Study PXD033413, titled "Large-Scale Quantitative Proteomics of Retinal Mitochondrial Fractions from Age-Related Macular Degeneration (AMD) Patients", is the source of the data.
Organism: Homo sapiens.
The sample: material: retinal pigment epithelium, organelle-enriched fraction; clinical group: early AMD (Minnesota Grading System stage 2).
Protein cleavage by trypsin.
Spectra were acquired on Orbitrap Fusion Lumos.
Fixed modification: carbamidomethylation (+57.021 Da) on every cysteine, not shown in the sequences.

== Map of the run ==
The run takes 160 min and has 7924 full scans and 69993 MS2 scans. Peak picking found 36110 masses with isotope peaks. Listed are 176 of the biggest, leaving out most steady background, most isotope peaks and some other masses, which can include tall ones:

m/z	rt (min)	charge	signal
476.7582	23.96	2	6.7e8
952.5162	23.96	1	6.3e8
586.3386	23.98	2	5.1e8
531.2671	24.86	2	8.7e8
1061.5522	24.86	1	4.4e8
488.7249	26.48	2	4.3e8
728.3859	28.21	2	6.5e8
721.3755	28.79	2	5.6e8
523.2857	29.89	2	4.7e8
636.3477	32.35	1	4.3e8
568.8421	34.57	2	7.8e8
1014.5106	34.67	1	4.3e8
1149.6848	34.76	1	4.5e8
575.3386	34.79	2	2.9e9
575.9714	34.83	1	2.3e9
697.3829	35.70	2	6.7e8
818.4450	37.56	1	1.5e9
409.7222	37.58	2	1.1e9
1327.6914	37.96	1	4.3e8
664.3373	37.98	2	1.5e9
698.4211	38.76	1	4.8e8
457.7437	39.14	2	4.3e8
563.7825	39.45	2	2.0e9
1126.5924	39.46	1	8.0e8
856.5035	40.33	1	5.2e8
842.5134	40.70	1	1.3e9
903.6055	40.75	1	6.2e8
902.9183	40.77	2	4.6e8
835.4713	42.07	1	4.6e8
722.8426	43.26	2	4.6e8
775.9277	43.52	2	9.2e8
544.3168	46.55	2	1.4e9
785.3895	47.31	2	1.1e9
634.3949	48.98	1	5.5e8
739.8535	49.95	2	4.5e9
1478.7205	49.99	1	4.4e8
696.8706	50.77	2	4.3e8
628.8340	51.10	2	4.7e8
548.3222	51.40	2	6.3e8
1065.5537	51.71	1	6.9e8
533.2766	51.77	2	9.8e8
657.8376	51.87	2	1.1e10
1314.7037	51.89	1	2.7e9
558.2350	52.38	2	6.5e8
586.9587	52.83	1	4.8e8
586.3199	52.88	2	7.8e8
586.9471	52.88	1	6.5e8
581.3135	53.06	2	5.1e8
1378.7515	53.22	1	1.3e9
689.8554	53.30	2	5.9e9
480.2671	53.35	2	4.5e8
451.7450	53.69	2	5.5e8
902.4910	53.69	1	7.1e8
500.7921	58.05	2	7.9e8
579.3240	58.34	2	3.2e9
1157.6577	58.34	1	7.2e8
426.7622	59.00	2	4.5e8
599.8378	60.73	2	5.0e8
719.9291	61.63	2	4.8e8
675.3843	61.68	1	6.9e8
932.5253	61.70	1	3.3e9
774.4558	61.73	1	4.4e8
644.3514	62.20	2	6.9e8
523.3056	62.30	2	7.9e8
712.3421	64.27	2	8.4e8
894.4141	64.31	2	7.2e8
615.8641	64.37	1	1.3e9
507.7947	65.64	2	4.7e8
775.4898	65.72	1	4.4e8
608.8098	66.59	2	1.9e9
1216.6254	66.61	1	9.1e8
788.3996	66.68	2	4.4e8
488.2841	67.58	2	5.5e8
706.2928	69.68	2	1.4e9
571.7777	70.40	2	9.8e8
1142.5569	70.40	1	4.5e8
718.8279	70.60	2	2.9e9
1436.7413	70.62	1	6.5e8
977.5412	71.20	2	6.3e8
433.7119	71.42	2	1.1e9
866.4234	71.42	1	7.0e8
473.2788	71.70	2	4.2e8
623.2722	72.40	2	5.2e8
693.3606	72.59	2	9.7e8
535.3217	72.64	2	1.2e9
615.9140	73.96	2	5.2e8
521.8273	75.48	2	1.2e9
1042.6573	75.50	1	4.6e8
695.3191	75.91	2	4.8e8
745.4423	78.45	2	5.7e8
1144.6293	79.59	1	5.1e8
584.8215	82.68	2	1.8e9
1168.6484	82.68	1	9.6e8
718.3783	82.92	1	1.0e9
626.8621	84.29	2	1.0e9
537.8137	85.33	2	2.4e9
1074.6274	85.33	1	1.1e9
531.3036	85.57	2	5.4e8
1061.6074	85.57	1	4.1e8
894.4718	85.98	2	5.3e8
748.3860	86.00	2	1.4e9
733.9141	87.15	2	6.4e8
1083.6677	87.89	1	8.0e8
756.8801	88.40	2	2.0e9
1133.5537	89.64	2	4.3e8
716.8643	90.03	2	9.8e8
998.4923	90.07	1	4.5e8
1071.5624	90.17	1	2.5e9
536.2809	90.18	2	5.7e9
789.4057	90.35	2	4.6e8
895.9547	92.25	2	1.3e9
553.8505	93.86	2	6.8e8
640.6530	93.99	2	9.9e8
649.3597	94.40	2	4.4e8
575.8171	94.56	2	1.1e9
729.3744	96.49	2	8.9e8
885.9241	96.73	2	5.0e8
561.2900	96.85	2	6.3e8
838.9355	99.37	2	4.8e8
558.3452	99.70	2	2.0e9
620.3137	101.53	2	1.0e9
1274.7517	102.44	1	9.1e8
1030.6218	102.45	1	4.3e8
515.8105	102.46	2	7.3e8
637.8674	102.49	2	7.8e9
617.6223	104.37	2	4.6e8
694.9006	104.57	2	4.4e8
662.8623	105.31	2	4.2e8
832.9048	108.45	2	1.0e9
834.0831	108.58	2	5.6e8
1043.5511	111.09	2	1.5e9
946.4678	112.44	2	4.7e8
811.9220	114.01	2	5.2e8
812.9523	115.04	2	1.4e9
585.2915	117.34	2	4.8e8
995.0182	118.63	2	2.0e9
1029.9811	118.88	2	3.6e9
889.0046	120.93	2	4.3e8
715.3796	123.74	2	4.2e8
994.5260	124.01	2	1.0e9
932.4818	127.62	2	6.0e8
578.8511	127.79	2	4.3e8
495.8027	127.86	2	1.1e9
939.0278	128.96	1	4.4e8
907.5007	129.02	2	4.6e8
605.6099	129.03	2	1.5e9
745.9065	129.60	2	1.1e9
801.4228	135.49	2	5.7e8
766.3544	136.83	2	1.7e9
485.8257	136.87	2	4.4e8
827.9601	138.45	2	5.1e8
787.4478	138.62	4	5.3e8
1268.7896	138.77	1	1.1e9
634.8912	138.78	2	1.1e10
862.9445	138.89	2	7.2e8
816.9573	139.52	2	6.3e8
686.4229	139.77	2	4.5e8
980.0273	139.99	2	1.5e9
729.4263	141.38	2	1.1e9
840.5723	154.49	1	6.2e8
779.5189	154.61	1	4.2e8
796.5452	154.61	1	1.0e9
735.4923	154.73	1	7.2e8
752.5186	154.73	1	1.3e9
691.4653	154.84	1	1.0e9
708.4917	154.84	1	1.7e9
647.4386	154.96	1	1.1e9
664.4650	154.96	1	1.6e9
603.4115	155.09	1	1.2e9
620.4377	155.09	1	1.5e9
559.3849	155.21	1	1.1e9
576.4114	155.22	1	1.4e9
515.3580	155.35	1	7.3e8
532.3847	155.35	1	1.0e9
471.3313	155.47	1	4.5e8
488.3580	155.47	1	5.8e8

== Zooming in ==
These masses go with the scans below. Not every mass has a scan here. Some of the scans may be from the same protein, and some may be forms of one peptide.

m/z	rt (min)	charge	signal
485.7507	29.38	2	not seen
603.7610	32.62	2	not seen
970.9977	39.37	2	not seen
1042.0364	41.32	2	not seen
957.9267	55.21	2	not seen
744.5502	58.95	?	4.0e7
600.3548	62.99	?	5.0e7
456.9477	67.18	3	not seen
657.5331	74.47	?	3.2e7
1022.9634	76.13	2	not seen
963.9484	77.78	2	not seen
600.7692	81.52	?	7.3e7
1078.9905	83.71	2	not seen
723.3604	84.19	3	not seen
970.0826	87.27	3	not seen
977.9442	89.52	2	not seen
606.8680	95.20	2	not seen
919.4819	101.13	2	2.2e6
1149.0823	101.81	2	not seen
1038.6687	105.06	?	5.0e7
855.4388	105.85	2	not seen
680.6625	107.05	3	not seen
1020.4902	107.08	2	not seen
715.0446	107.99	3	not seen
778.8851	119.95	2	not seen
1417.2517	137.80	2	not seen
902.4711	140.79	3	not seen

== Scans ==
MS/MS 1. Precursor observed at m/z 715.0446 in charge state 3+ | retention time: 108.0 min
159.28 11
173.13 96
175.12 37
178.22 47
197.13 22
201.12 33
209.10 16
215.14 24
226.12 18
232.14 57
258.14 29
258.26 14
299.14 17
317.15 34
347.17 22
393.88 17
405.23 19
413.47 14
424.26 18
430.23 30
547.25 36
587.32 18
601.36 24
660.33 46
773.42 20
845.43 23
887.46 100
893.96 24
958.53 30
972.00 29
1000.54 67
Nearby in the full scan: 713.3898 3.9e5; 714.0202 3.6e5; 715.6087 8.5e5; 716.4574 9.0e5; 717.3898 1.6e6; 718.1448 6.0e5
Likeliest peptide: SLGVSEELQNKLEDVVIDR
Posterior probability: 0.90
Could also be: -
Identified fragments:
175.12 y1
601.36 y5
845.43 y7
958.53 y8
893.96 y15^2
972.00 y17^2
201.12 b2
258.14 b3
173.13 a2

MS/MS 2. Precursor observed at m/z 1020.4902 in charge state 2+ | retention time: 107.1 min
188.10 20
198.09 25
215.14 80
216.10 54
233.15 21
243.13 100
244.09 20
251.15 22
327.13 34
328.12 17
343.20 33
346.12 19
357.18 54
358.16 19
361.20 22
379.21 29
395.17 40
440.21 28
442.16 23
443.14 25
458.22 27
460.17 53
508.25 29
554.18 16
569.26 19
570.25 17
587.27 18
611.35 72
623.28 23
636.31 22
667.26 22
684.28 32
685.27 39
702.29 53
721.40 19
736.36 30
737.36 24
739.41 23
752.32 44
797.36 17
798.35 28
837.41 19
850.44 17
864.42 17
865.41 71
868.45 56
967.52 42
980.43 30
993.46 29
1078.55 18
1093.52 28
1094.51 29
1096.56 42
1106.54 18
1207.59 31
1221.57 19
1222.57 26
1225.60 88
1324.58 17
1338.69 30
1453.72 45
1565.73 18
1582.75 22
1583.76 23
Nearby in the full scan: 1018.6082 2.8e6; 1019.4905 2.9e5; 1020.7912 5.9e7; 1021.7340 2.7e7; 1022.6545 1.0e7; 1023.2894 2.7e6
Likeliest peptide: LENTEDIEEVEQHIQTI
Posterior probability: 0.99
Could also be: -
Identified fragments:
233.15 y2
611.35 y5
739.41 y6
868.45 y7
967.52 y8
1096.56 y9
1225.60 y10
1338.69 y11
1453.72 y12
1582.75 y13
243.13 b2
357.18 b3
458.22 b4
587.27 b5
702.29 b6
343.20 y3-H2O
721.40 y6-H2O
850.44 y7-H2O
1078.55 y9-H2O
1207.59 y10-H2O
1565.73 y13-NH3
440.21 b4-H2O
569.26 b5-H2O
684.28 b6-H2O
685.27 b6-NH3
797.36 b7-H2O
798.35 b7-NH3
215.14 a2
188.10 internal NT-CO
198.09 internal NT-H2O
216.10 internal NT
244.09 internal EN
251.15 internal HI
328.12 internal TED-H2O
346.12 internal TED
358.16 internal EDI
379.21 internal QHI
395.17 internal EQH
460.17 internal NTED
508.25 internal EQHI
1583.76 y13+i

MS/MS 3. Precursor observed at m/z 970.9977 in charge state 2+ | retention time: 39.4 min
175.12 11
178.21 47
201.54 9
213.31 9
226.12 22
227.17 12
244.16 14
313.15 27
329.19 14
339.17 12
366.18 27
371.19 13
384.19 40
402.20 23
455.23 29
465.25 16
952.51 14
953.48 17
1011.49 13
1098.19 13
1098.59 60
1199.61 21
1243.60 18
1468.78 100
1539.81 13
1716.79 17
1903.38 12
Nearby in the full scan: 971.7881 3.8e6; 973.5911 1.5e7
Likeliest peptide: SAATAAPTATPAAQESGTIPK
Posterior probability: 0.90
Could also be: -
Identified fragments:
244.16 y2
1098.59 y11
1199.61 y12
1468.78 y15
1539.81 y16
402.20 b5
1011.49 b12
313.15 b4-H2O
384.19 b5-H2O
455.23 b6-H2O
371.19 internal PTAT

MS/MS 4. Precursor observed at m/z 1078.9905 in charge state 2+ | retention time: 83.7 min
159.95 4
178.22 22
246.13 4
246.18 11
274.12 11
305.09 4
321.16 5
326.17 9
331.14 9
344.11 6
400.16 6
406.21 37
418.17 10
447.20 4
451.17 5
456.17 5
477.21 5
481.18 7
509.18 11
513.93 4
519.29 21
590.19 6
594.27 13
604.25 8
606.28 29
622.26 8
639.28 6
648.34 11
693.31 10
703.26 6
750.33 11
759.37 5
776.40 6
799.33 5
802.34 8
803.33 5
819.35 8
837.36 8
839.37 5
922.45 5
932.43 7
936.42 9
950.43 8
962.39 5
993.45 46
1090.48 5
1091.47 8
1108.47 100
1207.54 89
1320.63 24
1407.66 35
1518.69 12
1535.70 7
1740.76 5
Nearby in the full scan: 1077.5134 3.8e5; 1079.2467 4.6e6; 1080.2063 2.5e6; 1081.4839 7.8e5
Likeliest peptide: LCGSGFQSIVN[+0.9840]GCQEICVK
Posterior probability: 0.99
Could also be: -
Identified fragments:
246.18 y2
406.21 y3
519.29 y4
648.34 y5
776.40 y6
936.42 y7
993.45 y8
1108.47 y9
1207.54 y10
1320.63 y11
1407.66 y12
1535.70 y13
274.12 b2
331.14 b3
418.17 b4
622.26 b6
750.33 b7
837.36 b8
950.43 b9
759.37 y6-NH3
1090.48 y9-H2O
1518.69 y13-NH3
400.16 b4-H2O
604.25 b6-H2O
819.35 b8-H2O
932.43 b9-H2O
246.13 a2
594.27 a6
305.09 internal CGS

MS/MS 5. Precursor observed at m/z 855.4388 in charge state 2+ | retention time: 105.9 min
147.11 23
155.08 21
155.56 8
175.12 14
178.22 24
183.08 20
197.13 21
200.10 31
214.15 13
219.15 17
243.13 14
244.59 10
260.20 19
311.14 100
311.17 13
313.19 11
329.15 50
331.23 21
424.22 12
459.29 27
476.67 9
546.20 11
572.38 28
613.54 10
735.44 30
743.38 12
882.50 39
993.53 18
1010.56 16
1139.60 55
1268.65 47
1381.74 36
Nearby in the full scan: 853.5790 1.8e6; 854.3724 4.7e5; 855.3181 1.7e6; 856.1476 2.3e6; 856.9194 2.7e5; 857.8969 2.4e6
Likeliest peptide: EAQLEEQFYLQALK
Posterior probability: 0.99
Could also be: -
Identified fragments:
147.11 y1
260.20 y2
331.23 y3
459.29 y4
572.38 y5
735.44 y6
882.50 y7
1010.56 y8
1139.60 y9
1268.65 y10
1381.74 y11
329.15 b3
993.53 y8-NH3
183.08 b2-H2O
311.14 b3-H2O
424.22 b4-H2O
200.10 internal AQ
243.13 internal LE
313.19 internal AQL

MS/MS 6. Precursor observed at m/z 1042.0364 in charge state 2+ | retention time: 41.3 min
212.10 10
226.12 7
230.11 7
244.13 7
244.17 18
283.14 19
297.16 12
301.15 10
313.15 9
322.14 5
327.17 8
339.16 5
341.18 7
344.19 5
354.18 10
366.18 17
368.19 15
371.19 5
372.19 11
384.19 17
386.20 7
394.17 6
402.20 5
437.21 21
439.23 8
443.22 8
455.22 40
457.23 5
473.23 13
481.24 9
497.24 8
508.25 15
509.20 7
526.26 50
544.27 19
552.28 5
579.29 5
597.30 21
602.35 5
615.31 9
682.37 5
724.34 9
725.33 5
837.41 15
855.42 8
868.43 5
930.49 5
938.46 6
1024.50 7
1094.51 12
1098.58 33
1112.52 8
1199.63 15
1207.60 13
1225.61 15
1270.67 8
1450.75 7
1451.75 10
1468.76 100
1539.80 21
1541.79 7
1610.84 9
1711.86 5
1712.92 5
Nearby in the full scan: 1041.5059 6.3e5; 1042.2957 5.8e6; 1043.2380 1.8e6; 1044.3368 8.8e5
Relative to scan 3, this peptide measures about 142.08 Da heavier. Shared peaks include scan 3's y2, y11, y12, y15 and y16. Moved by the same mass: that scan's b5 to 544.27 (b7 here).
Likeliest peptide: AASAATAAPTATPAAQESGTIPK
Posterior probability: 0.99
Could also be: -
Identified fragments:
244.17 y2
602.35 y6
930.49 y9
1098.58 y11
1199.63 y12
1270.67 y13
1468.76 y15
1539.80 y16
1610.84 y17
230.11 b3
301.15 b4
372.19 b5
473.23 b6
544.27 b7
615.31 b8
1450.75 y15-H2O
212.10 b3-H2O
283.14 b4-H2O
354.18 b5-H2O
455.22 b6-H2O
526.26 b7-H2O
597.30 b8-H2O
344.19 a5
226.12 internal AAT-H2O
244.13 internal AAT
341.18 internal TAAP
368.19 internal PAAQ
371.19 internal PTAT
497.24 internal PAAQE
1451.75 y15-H2O+i

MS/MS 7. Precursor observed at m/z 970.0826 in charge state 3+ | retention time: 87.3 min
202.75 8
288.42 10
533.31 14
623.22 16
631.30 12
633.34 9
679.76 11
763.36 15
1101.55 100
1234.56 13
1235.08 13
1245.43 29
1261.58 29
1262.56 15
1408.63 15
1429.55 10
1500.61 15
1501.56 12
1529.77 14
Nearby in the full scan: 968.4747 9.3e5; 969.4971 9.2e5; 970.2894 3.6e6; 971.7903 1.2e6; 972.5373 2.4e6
Likeliest peptide: AMDNHSDSEEELAAFCPQLDDSTVAR
Posterior probability: 0.90
Could also be: -
Identified fragments:
533.31 y5
763.36 y7
1101.55 y10
1261.58 y11
631.30 y11^2
1408.63 y12
1245.43 b11
623.22 b11^2
679.76 b12^2
1429.55 b13
1500.61 b14

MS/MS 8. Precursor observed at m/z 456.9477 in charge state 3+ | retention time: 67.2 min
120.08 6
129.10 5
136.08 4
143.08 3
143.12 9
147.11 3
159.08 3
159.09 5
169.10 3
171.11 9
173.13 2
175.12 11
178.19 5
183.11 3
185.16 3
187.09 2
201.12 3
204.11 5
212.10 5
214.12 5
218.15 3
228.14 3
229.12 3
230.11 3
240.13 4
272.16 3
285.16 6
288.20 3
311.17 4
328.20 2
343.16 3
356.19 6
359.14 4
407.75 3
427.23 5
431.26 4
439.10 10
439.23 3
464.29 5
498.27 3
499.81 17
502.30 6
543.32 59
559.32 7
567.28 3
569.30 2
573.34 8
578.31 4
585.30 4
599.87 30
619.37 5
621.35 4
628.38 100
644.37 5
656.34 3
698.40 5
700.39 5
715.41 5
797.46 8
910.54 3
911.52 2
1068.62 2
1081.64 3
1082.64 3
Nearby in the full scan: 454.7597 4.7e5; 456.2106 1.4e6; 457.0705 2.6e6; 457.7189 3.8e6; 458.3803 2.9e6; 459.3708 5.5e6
Likeliest peptide: LGLSAIVRPSSIR
Posterior probability: 0.99
Could also be: -
Identified fragments:
175.12 y1
288.20 y2
559.32 y5
407.75 y7^2
464.29 y8^2
499.81 y9^2
543.32 y10^2
599.87 y11^2
628.38 y12^2
171.11 b2
1081.64 b11
698.40 y6-NH3
797.46 y7-NH3
910.54 y8-NH3
1068.62 y10-NH3
619.37 y12-H2O^2
143.12 a2
159.08 internal SA
173.13 internal LS-CO
183.11 internal LS-H2O
201.12 internal LS
272.16 internal LSA
1082.64 b11+i

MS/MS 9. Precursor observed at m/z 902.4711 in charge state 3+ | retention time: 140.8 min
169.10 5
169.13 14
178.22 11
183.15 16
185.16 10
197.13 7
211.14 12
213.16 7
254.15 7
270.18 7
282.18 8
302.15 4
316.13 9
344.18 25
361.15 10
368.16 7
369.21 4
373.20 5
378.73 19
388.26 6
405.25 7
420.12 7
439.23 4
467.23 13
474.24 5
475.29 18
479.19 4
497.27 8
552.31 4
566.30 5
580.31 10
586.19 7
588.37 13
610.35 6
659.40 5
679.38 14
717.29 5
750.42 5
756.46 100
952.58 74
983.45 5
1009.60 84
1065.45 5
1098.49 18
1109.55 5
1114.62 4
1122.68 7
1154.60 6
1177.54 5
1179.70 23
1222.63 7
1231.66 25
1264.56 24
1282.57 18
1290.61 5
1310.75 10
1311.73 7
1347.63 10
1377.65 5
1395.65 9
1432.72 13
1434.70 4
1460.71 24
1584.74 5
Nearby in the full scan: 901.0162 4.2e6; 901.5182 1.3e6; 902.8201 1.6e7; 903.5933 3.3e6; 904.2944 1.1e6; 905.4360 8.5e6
Likeliest peptide: IVGYFVSGCDPSIMGIGPVPAISGALK
Posterior probability: 0.99
Could also be: -
Identified fragments:
388.26 y4
475.29 y5
588.37 y6
659.40 y7
756.46 y8
378.73 y8^2
952.58 y10
1009.60 y11
1122.68 y12
1179.70 y13
1310.75 y14
213.16 b2
270.18 b3
580.31 b5
679.38 b6
983.45 b9
1098.49 b10
1282.57 b12
1395.65 b13
1177.54 b11-H2O
1264.56 b12-H2O
1377.65 b13-H2O
185.16 a2
552.31 a5
169.10 internal PA
169.13 internal PV-CO
197.13 internal PV
254.15 internal GPV
282.18 internal PAI
302.15 internal IMG
368.16 internal GYF
369.21 internal PAIS
420.12 internal SGCD
467.23 internal VGYF
497.27 internal PAISGA

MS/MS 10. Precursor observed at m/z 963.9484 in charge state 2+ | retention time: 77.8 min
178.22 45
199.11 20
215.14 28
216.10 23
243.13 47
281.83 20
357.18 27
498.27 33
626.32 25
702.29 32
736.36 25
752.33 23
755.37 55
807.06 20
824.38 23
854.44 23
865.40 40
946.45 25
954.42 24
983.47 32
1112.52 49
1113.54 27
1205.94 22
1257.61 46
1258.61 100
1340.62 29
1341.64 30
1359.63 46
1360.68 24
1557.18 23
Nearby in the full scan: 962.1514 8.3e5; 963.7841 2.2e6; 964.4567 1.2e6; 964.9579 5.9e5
Against scan 2, the neutral mass is about 113.08 Da lighter. The peaks in common include that scan's b2, b3 and b6. Shifted by that mass: scan 2's y5 to 498.27 (y4 here), y6 to 626.32 (y5 here), y7 to 755.37 (y6 here), y8 to 854.44 (y7 here), y9 to 983.47 (y8 here).
Likeliest peptide: LENTEDIEEVEQHIQT
Posterior probability: 0.99
Could also be: -
Identified fragments:
498.27 y4
626.32 y5
755.37 y6
854.44 y7
983.47 y8
1112.52 y9
1340.62 y11
243.13 b2
357.18 b3
702.29 b6
215.14 a2

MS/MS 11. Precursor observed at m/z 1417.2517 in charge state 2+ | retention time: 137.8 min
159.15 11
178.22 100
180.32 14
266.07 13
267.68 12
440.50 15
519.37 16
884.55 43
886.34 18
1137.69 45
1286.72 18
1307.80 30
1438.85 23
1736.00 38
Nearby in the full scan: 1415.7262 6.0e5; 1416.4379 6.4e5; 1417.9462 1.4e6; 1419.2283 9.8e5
Against scan 9, the neutral mass is about 128.10 Da heavier. Shifted by that mass: that scan's y8 to 884.55 (y9 here), y11 to 1137.69 (y12 here), y13 to 1307.80 (y14 here).
Likeliest peptide: IVGYFVSGCDPSIMGIGPVPAISGALKK
Posterior probability: 0.60
Could also be: -
Identified fragments:
884.55 y9
1137.69 y12
1307.80 y14
1736.00 y18

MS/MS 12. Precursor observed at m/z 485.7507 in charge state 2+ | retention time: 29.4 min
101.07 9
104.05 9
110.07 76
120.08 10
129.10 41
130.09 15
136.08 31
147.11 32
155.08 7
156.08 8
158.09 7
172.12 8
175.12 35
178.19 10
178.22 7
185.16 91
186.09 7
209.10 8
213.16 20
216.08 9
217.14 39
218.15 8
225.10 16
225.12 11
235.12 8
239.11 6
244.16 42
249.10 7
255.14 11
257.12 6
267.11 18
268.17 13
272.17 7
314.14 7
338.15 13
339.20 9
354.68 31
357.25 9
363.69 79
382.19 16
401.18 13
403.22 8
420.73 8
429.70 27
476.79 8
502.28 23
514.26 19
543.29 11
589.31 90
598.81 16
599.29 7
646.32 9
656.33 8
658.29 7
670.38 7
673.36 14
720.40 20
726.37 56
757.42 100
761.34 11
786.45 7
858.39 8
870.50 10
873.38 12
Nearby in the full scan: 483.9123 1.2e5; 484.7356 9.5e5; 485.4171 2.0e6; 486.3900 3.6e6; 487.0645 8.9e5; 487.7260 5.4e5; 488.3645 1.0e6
Likeliest peptide: MIHSVMPR
Posterior probability: 0.99
Could also be: -
Identified fragments:
175.12 y1
272.17 y2
502.28 y4
589.31 y5
726.37 y6
363.69 y6^2
382.19 b3
235.12 b4^2
158.09 y1-NH3
255.14 y2-NH3
354.68 y6-H2O^2
217.14 a2
104.05 Imm-M
110.07 Imm-H

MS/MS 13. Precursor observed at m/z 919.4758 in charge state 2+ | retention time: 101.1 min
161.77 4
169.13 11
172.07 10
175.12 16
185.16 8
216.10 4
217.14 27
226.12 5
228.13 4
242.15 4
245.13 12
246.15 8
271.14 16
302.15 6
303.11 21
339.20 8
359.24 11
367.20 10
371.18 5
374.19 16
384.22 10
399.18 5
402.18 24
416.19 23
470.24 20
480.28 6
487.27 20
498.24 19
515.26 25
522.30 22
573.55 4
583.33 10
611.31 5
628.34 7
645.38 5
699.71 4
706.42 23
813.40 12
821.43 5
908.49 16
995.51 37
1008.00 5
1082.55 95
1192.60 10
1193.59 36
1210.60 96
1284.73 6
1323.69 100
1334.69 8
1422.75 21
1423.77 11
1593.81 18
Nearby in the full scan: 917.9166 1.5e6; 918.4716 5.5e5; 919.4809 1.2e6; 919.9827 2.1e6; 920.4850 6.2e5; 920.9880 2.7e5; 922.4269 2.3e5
Likeliest peptide: IMGNVLQSSSDAIYLAR
Posterior probability: 0.99
Could also be: -
Identified fragments:
175.12 y1
246.15 y2
359.24 y3
522.30 y4
706.42 y6
908.49 y8
995.51 y9
1082.55 y10
1210.60 y11
1323.69 y12
1422.75 y13
1593.81 y15
245.13 b2
302.15 b3
416.19 b4
515.26 b5
628.34 b6
1192.60 y11-H2O
1193.59 y11-NH3
498.24 b5-NH3
217.14 a2
487.27 a5
172.07 internal GN
242.15 internal LQ
271.14 internal GNV
303.11 internal MGN
384.22 internal GNVL
402.18 internal MGNV

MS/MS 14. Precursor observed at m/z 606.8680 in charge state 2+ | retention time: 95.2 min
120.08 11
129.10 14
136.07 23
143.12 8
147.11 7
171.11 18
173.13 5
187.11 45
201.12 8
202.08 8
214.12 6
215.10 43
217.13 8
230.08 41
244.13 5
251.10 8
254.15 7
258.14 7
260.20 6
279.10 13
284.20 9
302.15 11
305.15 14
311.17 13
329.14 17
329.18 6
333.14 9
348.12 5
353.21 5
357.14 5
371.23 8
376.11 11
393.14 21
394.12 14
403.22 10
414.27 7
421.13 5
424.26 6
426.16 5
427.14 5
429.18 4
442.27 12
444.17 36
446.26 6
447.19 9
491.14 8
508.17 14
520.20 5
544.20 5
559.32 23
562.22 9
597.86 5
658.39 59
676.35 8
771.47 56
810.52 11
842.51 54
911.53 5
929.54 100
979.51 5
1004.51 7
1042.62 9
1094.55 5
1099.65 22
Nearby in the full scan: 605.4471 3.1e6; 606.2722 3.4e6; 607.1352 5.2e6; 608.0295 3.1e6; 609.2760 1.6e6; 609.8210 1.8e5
Likeliest peptide: LGLSAIVRPSSI
Posterior probability: 0.99
Could also be: -
Identified fragments:
403.22 y4
559.32 y5
658.39 y6
771.47 y7
842.51 y8
929.54 y9
1042.62 y10
1099.65 y11
171.11 b2
284.20 b3
371.23 b4
442.27 b5
810.52 b8
201.12 y2-H2O
911.53 y9-H2O
353.21 b4-H2O
424.26 b5-H2O
143.12 a2
414.27 a5
597.86 prec-H2O^2
258.14 internal GLS
329.18 internal GLSA

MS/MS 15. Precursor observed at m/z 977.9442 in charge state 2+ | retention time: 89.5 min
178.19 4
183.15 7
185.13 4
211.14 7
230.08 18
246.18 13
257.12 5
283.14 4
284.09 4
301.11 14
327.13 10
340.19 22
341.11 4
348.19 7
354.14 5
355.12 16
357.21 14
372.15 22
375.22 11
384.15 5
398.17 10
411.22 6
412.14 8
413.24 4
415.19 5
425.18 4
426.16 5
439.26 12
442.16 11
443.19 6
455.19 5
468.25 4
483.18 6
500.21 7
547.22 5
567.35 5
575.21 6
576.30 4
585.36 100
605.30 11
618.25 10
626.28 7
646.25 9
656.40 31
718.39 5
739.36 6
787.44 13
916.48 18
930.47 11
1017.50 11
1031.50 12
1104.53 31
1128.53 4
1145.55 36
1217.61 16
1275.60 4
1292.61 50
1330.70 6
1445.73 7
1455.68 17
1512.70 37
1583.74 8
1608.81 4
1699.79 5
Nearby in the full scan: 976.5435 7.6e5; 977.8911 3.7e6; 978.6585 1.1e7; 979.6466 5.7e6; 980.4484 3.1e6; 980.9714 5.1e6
Likeliest peptide: AANDAGYFNDEMAPIEVK
Posterior probability: 0.99
Could also be: -
Identified fragments:
246.18 y2
375.22 y3
585.36 y5
656.40 y6
787.44 y7
916.48 y8
1031.50 y9
1145.55 y10
1292.61 y11
1455.68 y12
1512.70 y13
1583.74 y14
257.12 b3
372.15 b4
443.19 b5
500.21 b6
357.21 y3-H2O
567.35 y5-H2O
1275.60 y11-NH3
354.14 b4-H2O
355.12 b4-NH3
425.18 b5-H2O
426.16 b5-NH3
483.18 b6-NH3
646.25 b7-NH3
415.19 a5
183.15 internal PI-CO
211.14 internal PI
230.08 internal ND
301.11 internal AND
340.19 internal PIE
411.22 internal APIE
439.26 internal PIEV

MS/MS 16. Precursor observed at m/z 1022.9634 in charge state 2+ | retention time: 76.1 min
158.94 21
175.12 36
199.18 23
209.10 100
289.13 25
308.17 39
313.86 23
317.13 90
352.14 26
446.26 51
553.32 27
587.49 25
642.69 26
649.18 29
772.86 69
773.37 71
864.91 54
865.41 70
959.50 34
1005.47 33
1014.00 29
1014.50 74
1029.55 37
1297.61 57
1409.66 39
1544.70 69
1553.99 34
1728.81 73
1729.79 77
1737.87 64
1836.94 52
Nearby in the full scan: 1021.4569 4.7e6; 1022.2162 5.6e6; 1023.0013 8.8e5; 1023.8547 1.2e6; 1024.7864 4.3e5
Likeliest peptide: CGVPSPECESFLEHLQR
Posterior probability: 0.90
Could also be: -
Identified fragments:
175.12 y1
553.32 y4
1029.55 y8
1544.70 y12
772.86 y12^2
1728.81 y14
864.91 y14^2
317.13 b3
289.13 a3
773.37 y12^2+i
865.41 y14^2+i

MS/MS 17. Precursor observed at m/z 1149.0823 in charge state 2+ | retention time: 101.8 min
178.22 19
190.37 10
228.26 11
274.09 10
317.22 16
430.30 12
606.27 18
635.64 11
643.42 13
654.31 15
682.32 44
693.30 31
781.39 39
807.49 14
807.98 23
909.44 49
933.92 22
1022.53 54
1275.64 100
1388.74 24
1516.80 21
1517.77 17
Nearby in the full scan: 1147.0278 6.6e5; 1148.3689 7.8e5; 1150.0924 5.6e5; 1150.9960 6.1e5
Likeliest peptide: SLTDQHVQLPMAMTAENLAVK
Posterior probability: 0.90
Could also be: -
Identified fragments:
317.22 y3
430.30 y4
1275.64 y12
1388.74 y13
1516.80 y14
682.32 b6
781.39 b7
909.44 b8
1022.53 b9

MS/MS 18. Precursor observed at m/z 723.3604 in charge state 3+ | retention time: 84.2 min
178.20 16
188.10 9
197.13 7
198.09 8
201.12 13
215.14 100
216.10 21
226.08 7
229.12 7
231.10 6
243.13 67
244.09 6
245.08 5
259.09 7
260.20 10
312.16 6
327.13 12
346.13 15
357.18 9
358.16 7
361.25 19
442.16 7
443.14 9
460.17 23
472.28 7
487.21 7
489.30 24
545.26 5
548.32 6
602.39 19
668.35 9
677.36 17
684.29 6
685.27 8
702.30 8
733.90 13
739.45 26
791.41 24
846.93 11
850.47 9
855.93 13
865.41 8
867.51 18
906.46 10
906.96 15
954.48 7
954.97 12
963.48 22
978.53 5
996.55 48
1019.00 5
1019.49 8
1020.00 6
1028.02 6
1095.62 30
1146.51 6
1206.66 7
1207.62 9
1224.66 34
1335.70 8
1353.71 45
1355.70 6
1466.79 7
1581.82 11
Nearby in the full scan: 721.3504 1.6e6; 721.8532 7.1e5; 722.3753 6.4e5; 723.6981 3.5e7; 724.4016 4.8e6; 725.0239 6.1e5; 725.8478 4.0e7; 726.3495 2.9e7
Against scan 2, this peptide measures about 128.09 Da heavier. The peaks in common include scan 2's b2, b3 and b6. Shifted by that mass: scan 2's y2 to 361.25 (y3 here), y5 to 739.45 (y6 here), y6 to 867.51 (y7 here), y7 to 996.55 (y8 here), y8 to 1095.62 (y9 here).
Likeliest peptide: LENTEDIEEVEQHIQTIK
Posterior probability: 0.99
Could also be: -
Identified fragments:
260.20 y2
361.25 y3
489.30 y4
602.39 y5
739.45 y6
867.51 y7
996.55 y8
1095.62 y9
548.32 y9^2
1224.66 y10
1353.71 y11
677.36 y11^2
1466.79 y12
733.90 y12^2
1581.82 y13
791.41 y13^2
855.93 y14^2
906.46 y15^2
963.48 y16^2
243.13 b2
357.18 b3
702.30 b6
472.28 y4-NH3
850.47 y7-NH3
1206.66 y10-H2O
1335.70 y11-H2O
668.35 y11-H2O^2
846.93 y14-H2O^2
954.48 y16-H2O^2
954.97 y16-NH3^2
1019.00 y17-H2O^2
1019.49 y17-NH3^2
684.29 b6-H2O
685.27 b6-NH3
215.14 a2
188.10 internal NT-CO
198.09 internal NT-H2O
201.12 internal DI-CO
216.10 internal NT
226.08 internal EN-H2O
229.12 internal DI
231.10 internal TE
244.09 internal EN
245.08 internal ED
259.09 internal EE
346.13 internal TED
358.16 internal EDI
460.17 internal NTED
487.21 internal EDIE
906.96 y15^2+i

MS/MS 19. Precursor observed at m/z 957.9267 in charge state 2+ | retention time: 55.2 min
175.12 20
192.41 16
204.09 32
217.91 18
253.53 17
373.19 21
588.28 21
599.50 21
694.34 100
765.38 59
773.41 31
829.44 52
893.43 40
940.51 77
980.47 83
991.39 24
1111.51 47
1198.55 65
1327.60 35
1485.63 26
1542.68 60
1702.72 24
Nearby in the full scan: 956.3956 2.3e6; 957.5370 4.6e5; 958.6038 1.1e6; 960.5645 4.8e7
Likeliest peptide: VLCGGTESMSQAPYCVR
Posterior probability: 0.99
Could also be: -
Identified fragments:
175.12 y1
694.34 y5
765.38 y6
893.43 y7
980.47 y8
1111.51 y9
1198.55 y10
1327.60 y11
1485.63 y13
1542.68 y14
1702.72 y15
373.19 b3
588.28 b6

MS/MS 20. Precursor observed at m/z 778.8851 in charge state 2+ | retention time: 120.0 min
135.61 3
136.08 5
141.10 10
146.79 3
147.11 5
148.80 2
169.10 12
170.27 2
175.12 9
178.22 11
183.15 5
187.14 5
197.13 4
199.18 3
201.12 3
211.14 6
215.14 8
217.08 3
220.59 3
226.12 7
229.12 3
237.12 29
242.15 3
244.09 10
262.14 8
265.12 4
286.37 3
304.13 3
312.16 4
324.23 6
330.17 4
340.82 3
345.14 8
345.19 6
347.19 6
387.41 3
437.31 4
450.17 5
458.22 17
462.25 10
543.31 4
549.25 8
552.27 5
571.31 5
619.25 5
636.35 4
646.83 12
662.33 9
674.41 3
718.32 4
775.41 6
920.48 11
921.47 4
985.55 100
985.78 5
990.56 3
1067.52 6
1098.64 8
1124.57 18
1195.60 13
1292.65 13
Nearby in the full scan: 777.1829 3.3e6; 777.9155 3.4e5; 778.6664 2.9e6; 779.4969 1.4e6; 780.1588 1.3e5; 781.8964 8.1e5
Likeliest peptide: TYPAGFMDVISIDK
Posterior probability: 0.99
Could also be: -
Identified fragments:
147.11 y1
262.14 y2
462.25 y4
674.41 y6
920.48 y8
1124.57 y10
1195.60 y11
1292.65 y12
646.83 y12^2
265.12 b2
237.12 a2
226.12 internal PAG
619.25 internal PAGFMD
136.08 Imm-Y

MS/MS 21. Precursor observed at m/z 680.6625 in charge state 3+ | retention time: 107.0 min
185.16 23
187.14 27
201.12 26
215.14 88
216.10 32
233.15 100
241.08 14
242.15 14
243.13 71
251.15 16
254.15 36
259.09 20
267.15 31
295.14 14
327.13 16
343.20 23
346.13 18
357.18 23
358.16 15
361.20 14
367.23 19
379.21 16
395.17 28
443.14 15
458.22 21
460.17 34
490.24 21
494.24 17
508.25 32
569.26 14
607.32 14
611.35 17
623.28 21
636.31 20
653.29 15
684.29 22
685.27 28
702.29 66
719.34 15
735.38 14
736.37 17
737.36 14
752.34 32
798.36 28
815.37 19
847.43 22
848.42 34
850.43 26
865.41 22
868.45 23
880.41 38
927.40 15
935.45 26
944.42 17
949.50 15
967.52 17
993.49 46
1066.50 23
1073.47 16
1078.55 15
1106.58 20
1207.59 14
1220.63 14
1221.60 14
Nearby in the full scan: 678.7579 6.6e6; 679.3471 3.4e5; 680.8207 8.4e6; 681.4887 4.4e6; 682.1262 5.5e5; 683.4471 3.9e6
Same neutral mass as scan 2, in a different charge state and at about the same time. Recurring here: scan 2's b2, b3, b4, b6, y2, y5, y7 and y8.
Likeliest peptide: LENTEDIEEVEQHIQTI
Posterior probability: 0.99
Could also be: -
Identified fragments:
233.15 y2
361.20 y3
611.35 y5
868.45 y7
967.52 y8
243.13 b2
357.18 b3
458.22 b4
702.29 b6
815.37 b7
944.42 b8
1073.47 b9
343.20 y3-H2O
850.43 y7-H2O
949.50 y8-H2O
1078.55 y9-H2O
1207.59 y10-H2O
569.26 b5-H2O
684.29 b6-H2O
685.27 b6-NH3
798.36 b7-NH3
927.40 b8-NH3
215.14 a2
216.10 internal NT
241.08 internal EE-H2O
242.15 internal IQ
251.15 internal HI
259.09 internal EE
346.13 internal TED
379.21 internal QHI
395.17 internal EQH
460.17 internal NTED
494.24 internal VEQH
508.25 internal EQHI

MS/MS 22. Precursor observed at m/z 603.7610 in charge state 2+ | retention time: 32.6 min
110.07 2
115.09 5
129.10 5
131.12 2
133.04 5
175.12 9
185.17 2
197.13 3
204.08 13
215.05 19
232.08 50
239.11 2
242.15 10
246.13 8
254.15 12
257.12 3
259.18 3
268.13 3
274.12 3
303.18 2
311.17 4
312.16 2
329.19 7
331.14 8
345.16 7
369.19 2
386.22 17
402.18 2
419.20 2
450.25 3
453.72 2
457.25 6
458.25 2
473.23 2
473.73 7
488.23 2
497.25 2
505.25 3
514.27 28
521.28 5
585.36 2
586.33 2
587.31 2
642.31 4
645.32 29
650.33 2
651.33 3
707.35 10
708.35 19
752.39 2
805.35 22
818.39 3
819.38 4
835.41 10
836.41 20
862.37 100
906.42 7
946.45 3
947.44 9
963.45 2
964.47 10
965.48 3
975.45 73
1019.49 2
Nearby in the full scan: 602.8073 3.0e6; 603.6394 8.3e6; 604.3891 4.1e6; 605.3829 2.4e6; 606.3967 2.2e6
Likeliest peptide: ACLGCMGAGPGR
Posterior probability: 0.99
Could also be: -
Identified fragments:
175.12 y1
329.19 y3
386.22 y4
457.25 y5
514.27 y6
645.32 y7
805.35 y8
862.37 y9
975.45 y10
488.23 y10^2
232.08 b2
345.16 b3
402.18 b4
312.16 y3-NH3
369.19 y4-NH3
497.25 y6-NH3
204.08 a2
246.13 internal CL-CO
274.12 internal CL
331.14 internal CLG
133.04 Imm-C(cam)
Probable second peptide in the scan: GALQQGEAFQR (2+), giving b3 242.15, y2 303.18, y3 450.25, y4 521.28, y5 650.33, y6 707.35, y7 835.41

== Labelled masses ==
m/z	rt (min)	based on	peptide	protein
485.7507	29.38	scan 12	MIHSVMPR	ADCY9
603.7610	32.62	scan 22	ACLGCMGAGPGR	CRELD1
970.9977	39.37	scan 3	SAATAAPTATPAAQESGTIPK	AGPS
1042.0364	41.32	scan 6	AASAATAAPTATPAAQESGTIPK	AGPS
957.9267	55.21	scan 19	VLCGGTESMSQAPYCVR	ACAA2
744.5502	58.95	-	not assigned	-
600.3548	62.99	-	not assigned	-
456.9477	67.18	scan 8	LGLSAIVRPSSIR	TAMM41
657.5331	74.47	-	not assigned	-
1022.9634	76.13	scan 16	CGVPSPECESFLEHLQR	RTBDN
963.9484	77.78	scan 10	LENTEDIEEVEQHIQT	LMBRD1
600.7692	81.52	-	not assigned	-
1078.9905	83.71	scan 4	LCGSGFQSIVN[+0.9840]GCQEICVK	ACAA2
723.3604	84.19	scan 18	LENTEDIEEVEQHIQTIK	LMBRD1
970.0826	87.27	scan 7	AMDNHSDSEEELAAFCPQLDDSTVAR	RETREG3
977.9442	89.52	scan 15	AANDAGYFNDEMAPIEVK	ACAA2
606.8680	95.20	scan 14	LGLSAIVRPSSI	TAMM41
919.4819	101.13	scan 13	IMGNVLQSSSDAIYLAR	ACAA2
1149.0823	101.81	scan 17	SLTDQHVQLPMAMTAENLAVK	ACAA2
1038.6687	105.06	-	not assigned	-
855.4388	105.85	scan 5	EAQLEEQFYLQALK	SARS2
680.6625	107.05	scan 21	LENTEDIEEVEQHIQTI	LMBRD1
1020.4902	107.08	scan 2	LENTEDIEEVEQHIQTI	LMBRD1
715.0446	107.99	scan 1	SLGVSEELQNKLEDVVIDR	MERTK
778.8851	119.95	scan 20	TYPAGFMDVISIDK	RPS4X
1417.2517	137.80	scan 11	IVGYFVSGCDPSIMGIGPVPAISGALKK (uncertain)	ACAA2, if the peptide is right
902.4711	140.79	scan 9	IVGYFVSGCDPSIMGIGPVPAISGALK	ACAA2

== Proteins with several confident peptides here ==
- Scans 2, 10, 18 and 21: 3 peptides of Lysosomal cobalamin transport escort protein LMBD1 (LMBRD1, Q9NUN5). These scans cover residues 235-252 of its 540 residues.
- Scans 3 and 6: 2 peptides of Alkyldihydroxyacetonephosphate synthase, peroxisomal (AGPS, O00116). These scans cover residues 63-85 of its 658 residues.
- Scans 4, 9, 13, 15, 17 and 19: 6 peptides of 3-ketoacyl-CoA thiolase, mitochondrial (ACAA2, P42765). These scans cover residues 55-71, 91-109, 114-130, 151-171, 192-209 and 279-305 of its 397 residues. Scan 11 may belong here too.
- Scans 8 and 14: 2 peptides of Phosphatidate cytidylyltransferase, mitochondrial (TAMM41, Q96BW9). These scans cover residues 291-303 of its 452 residues.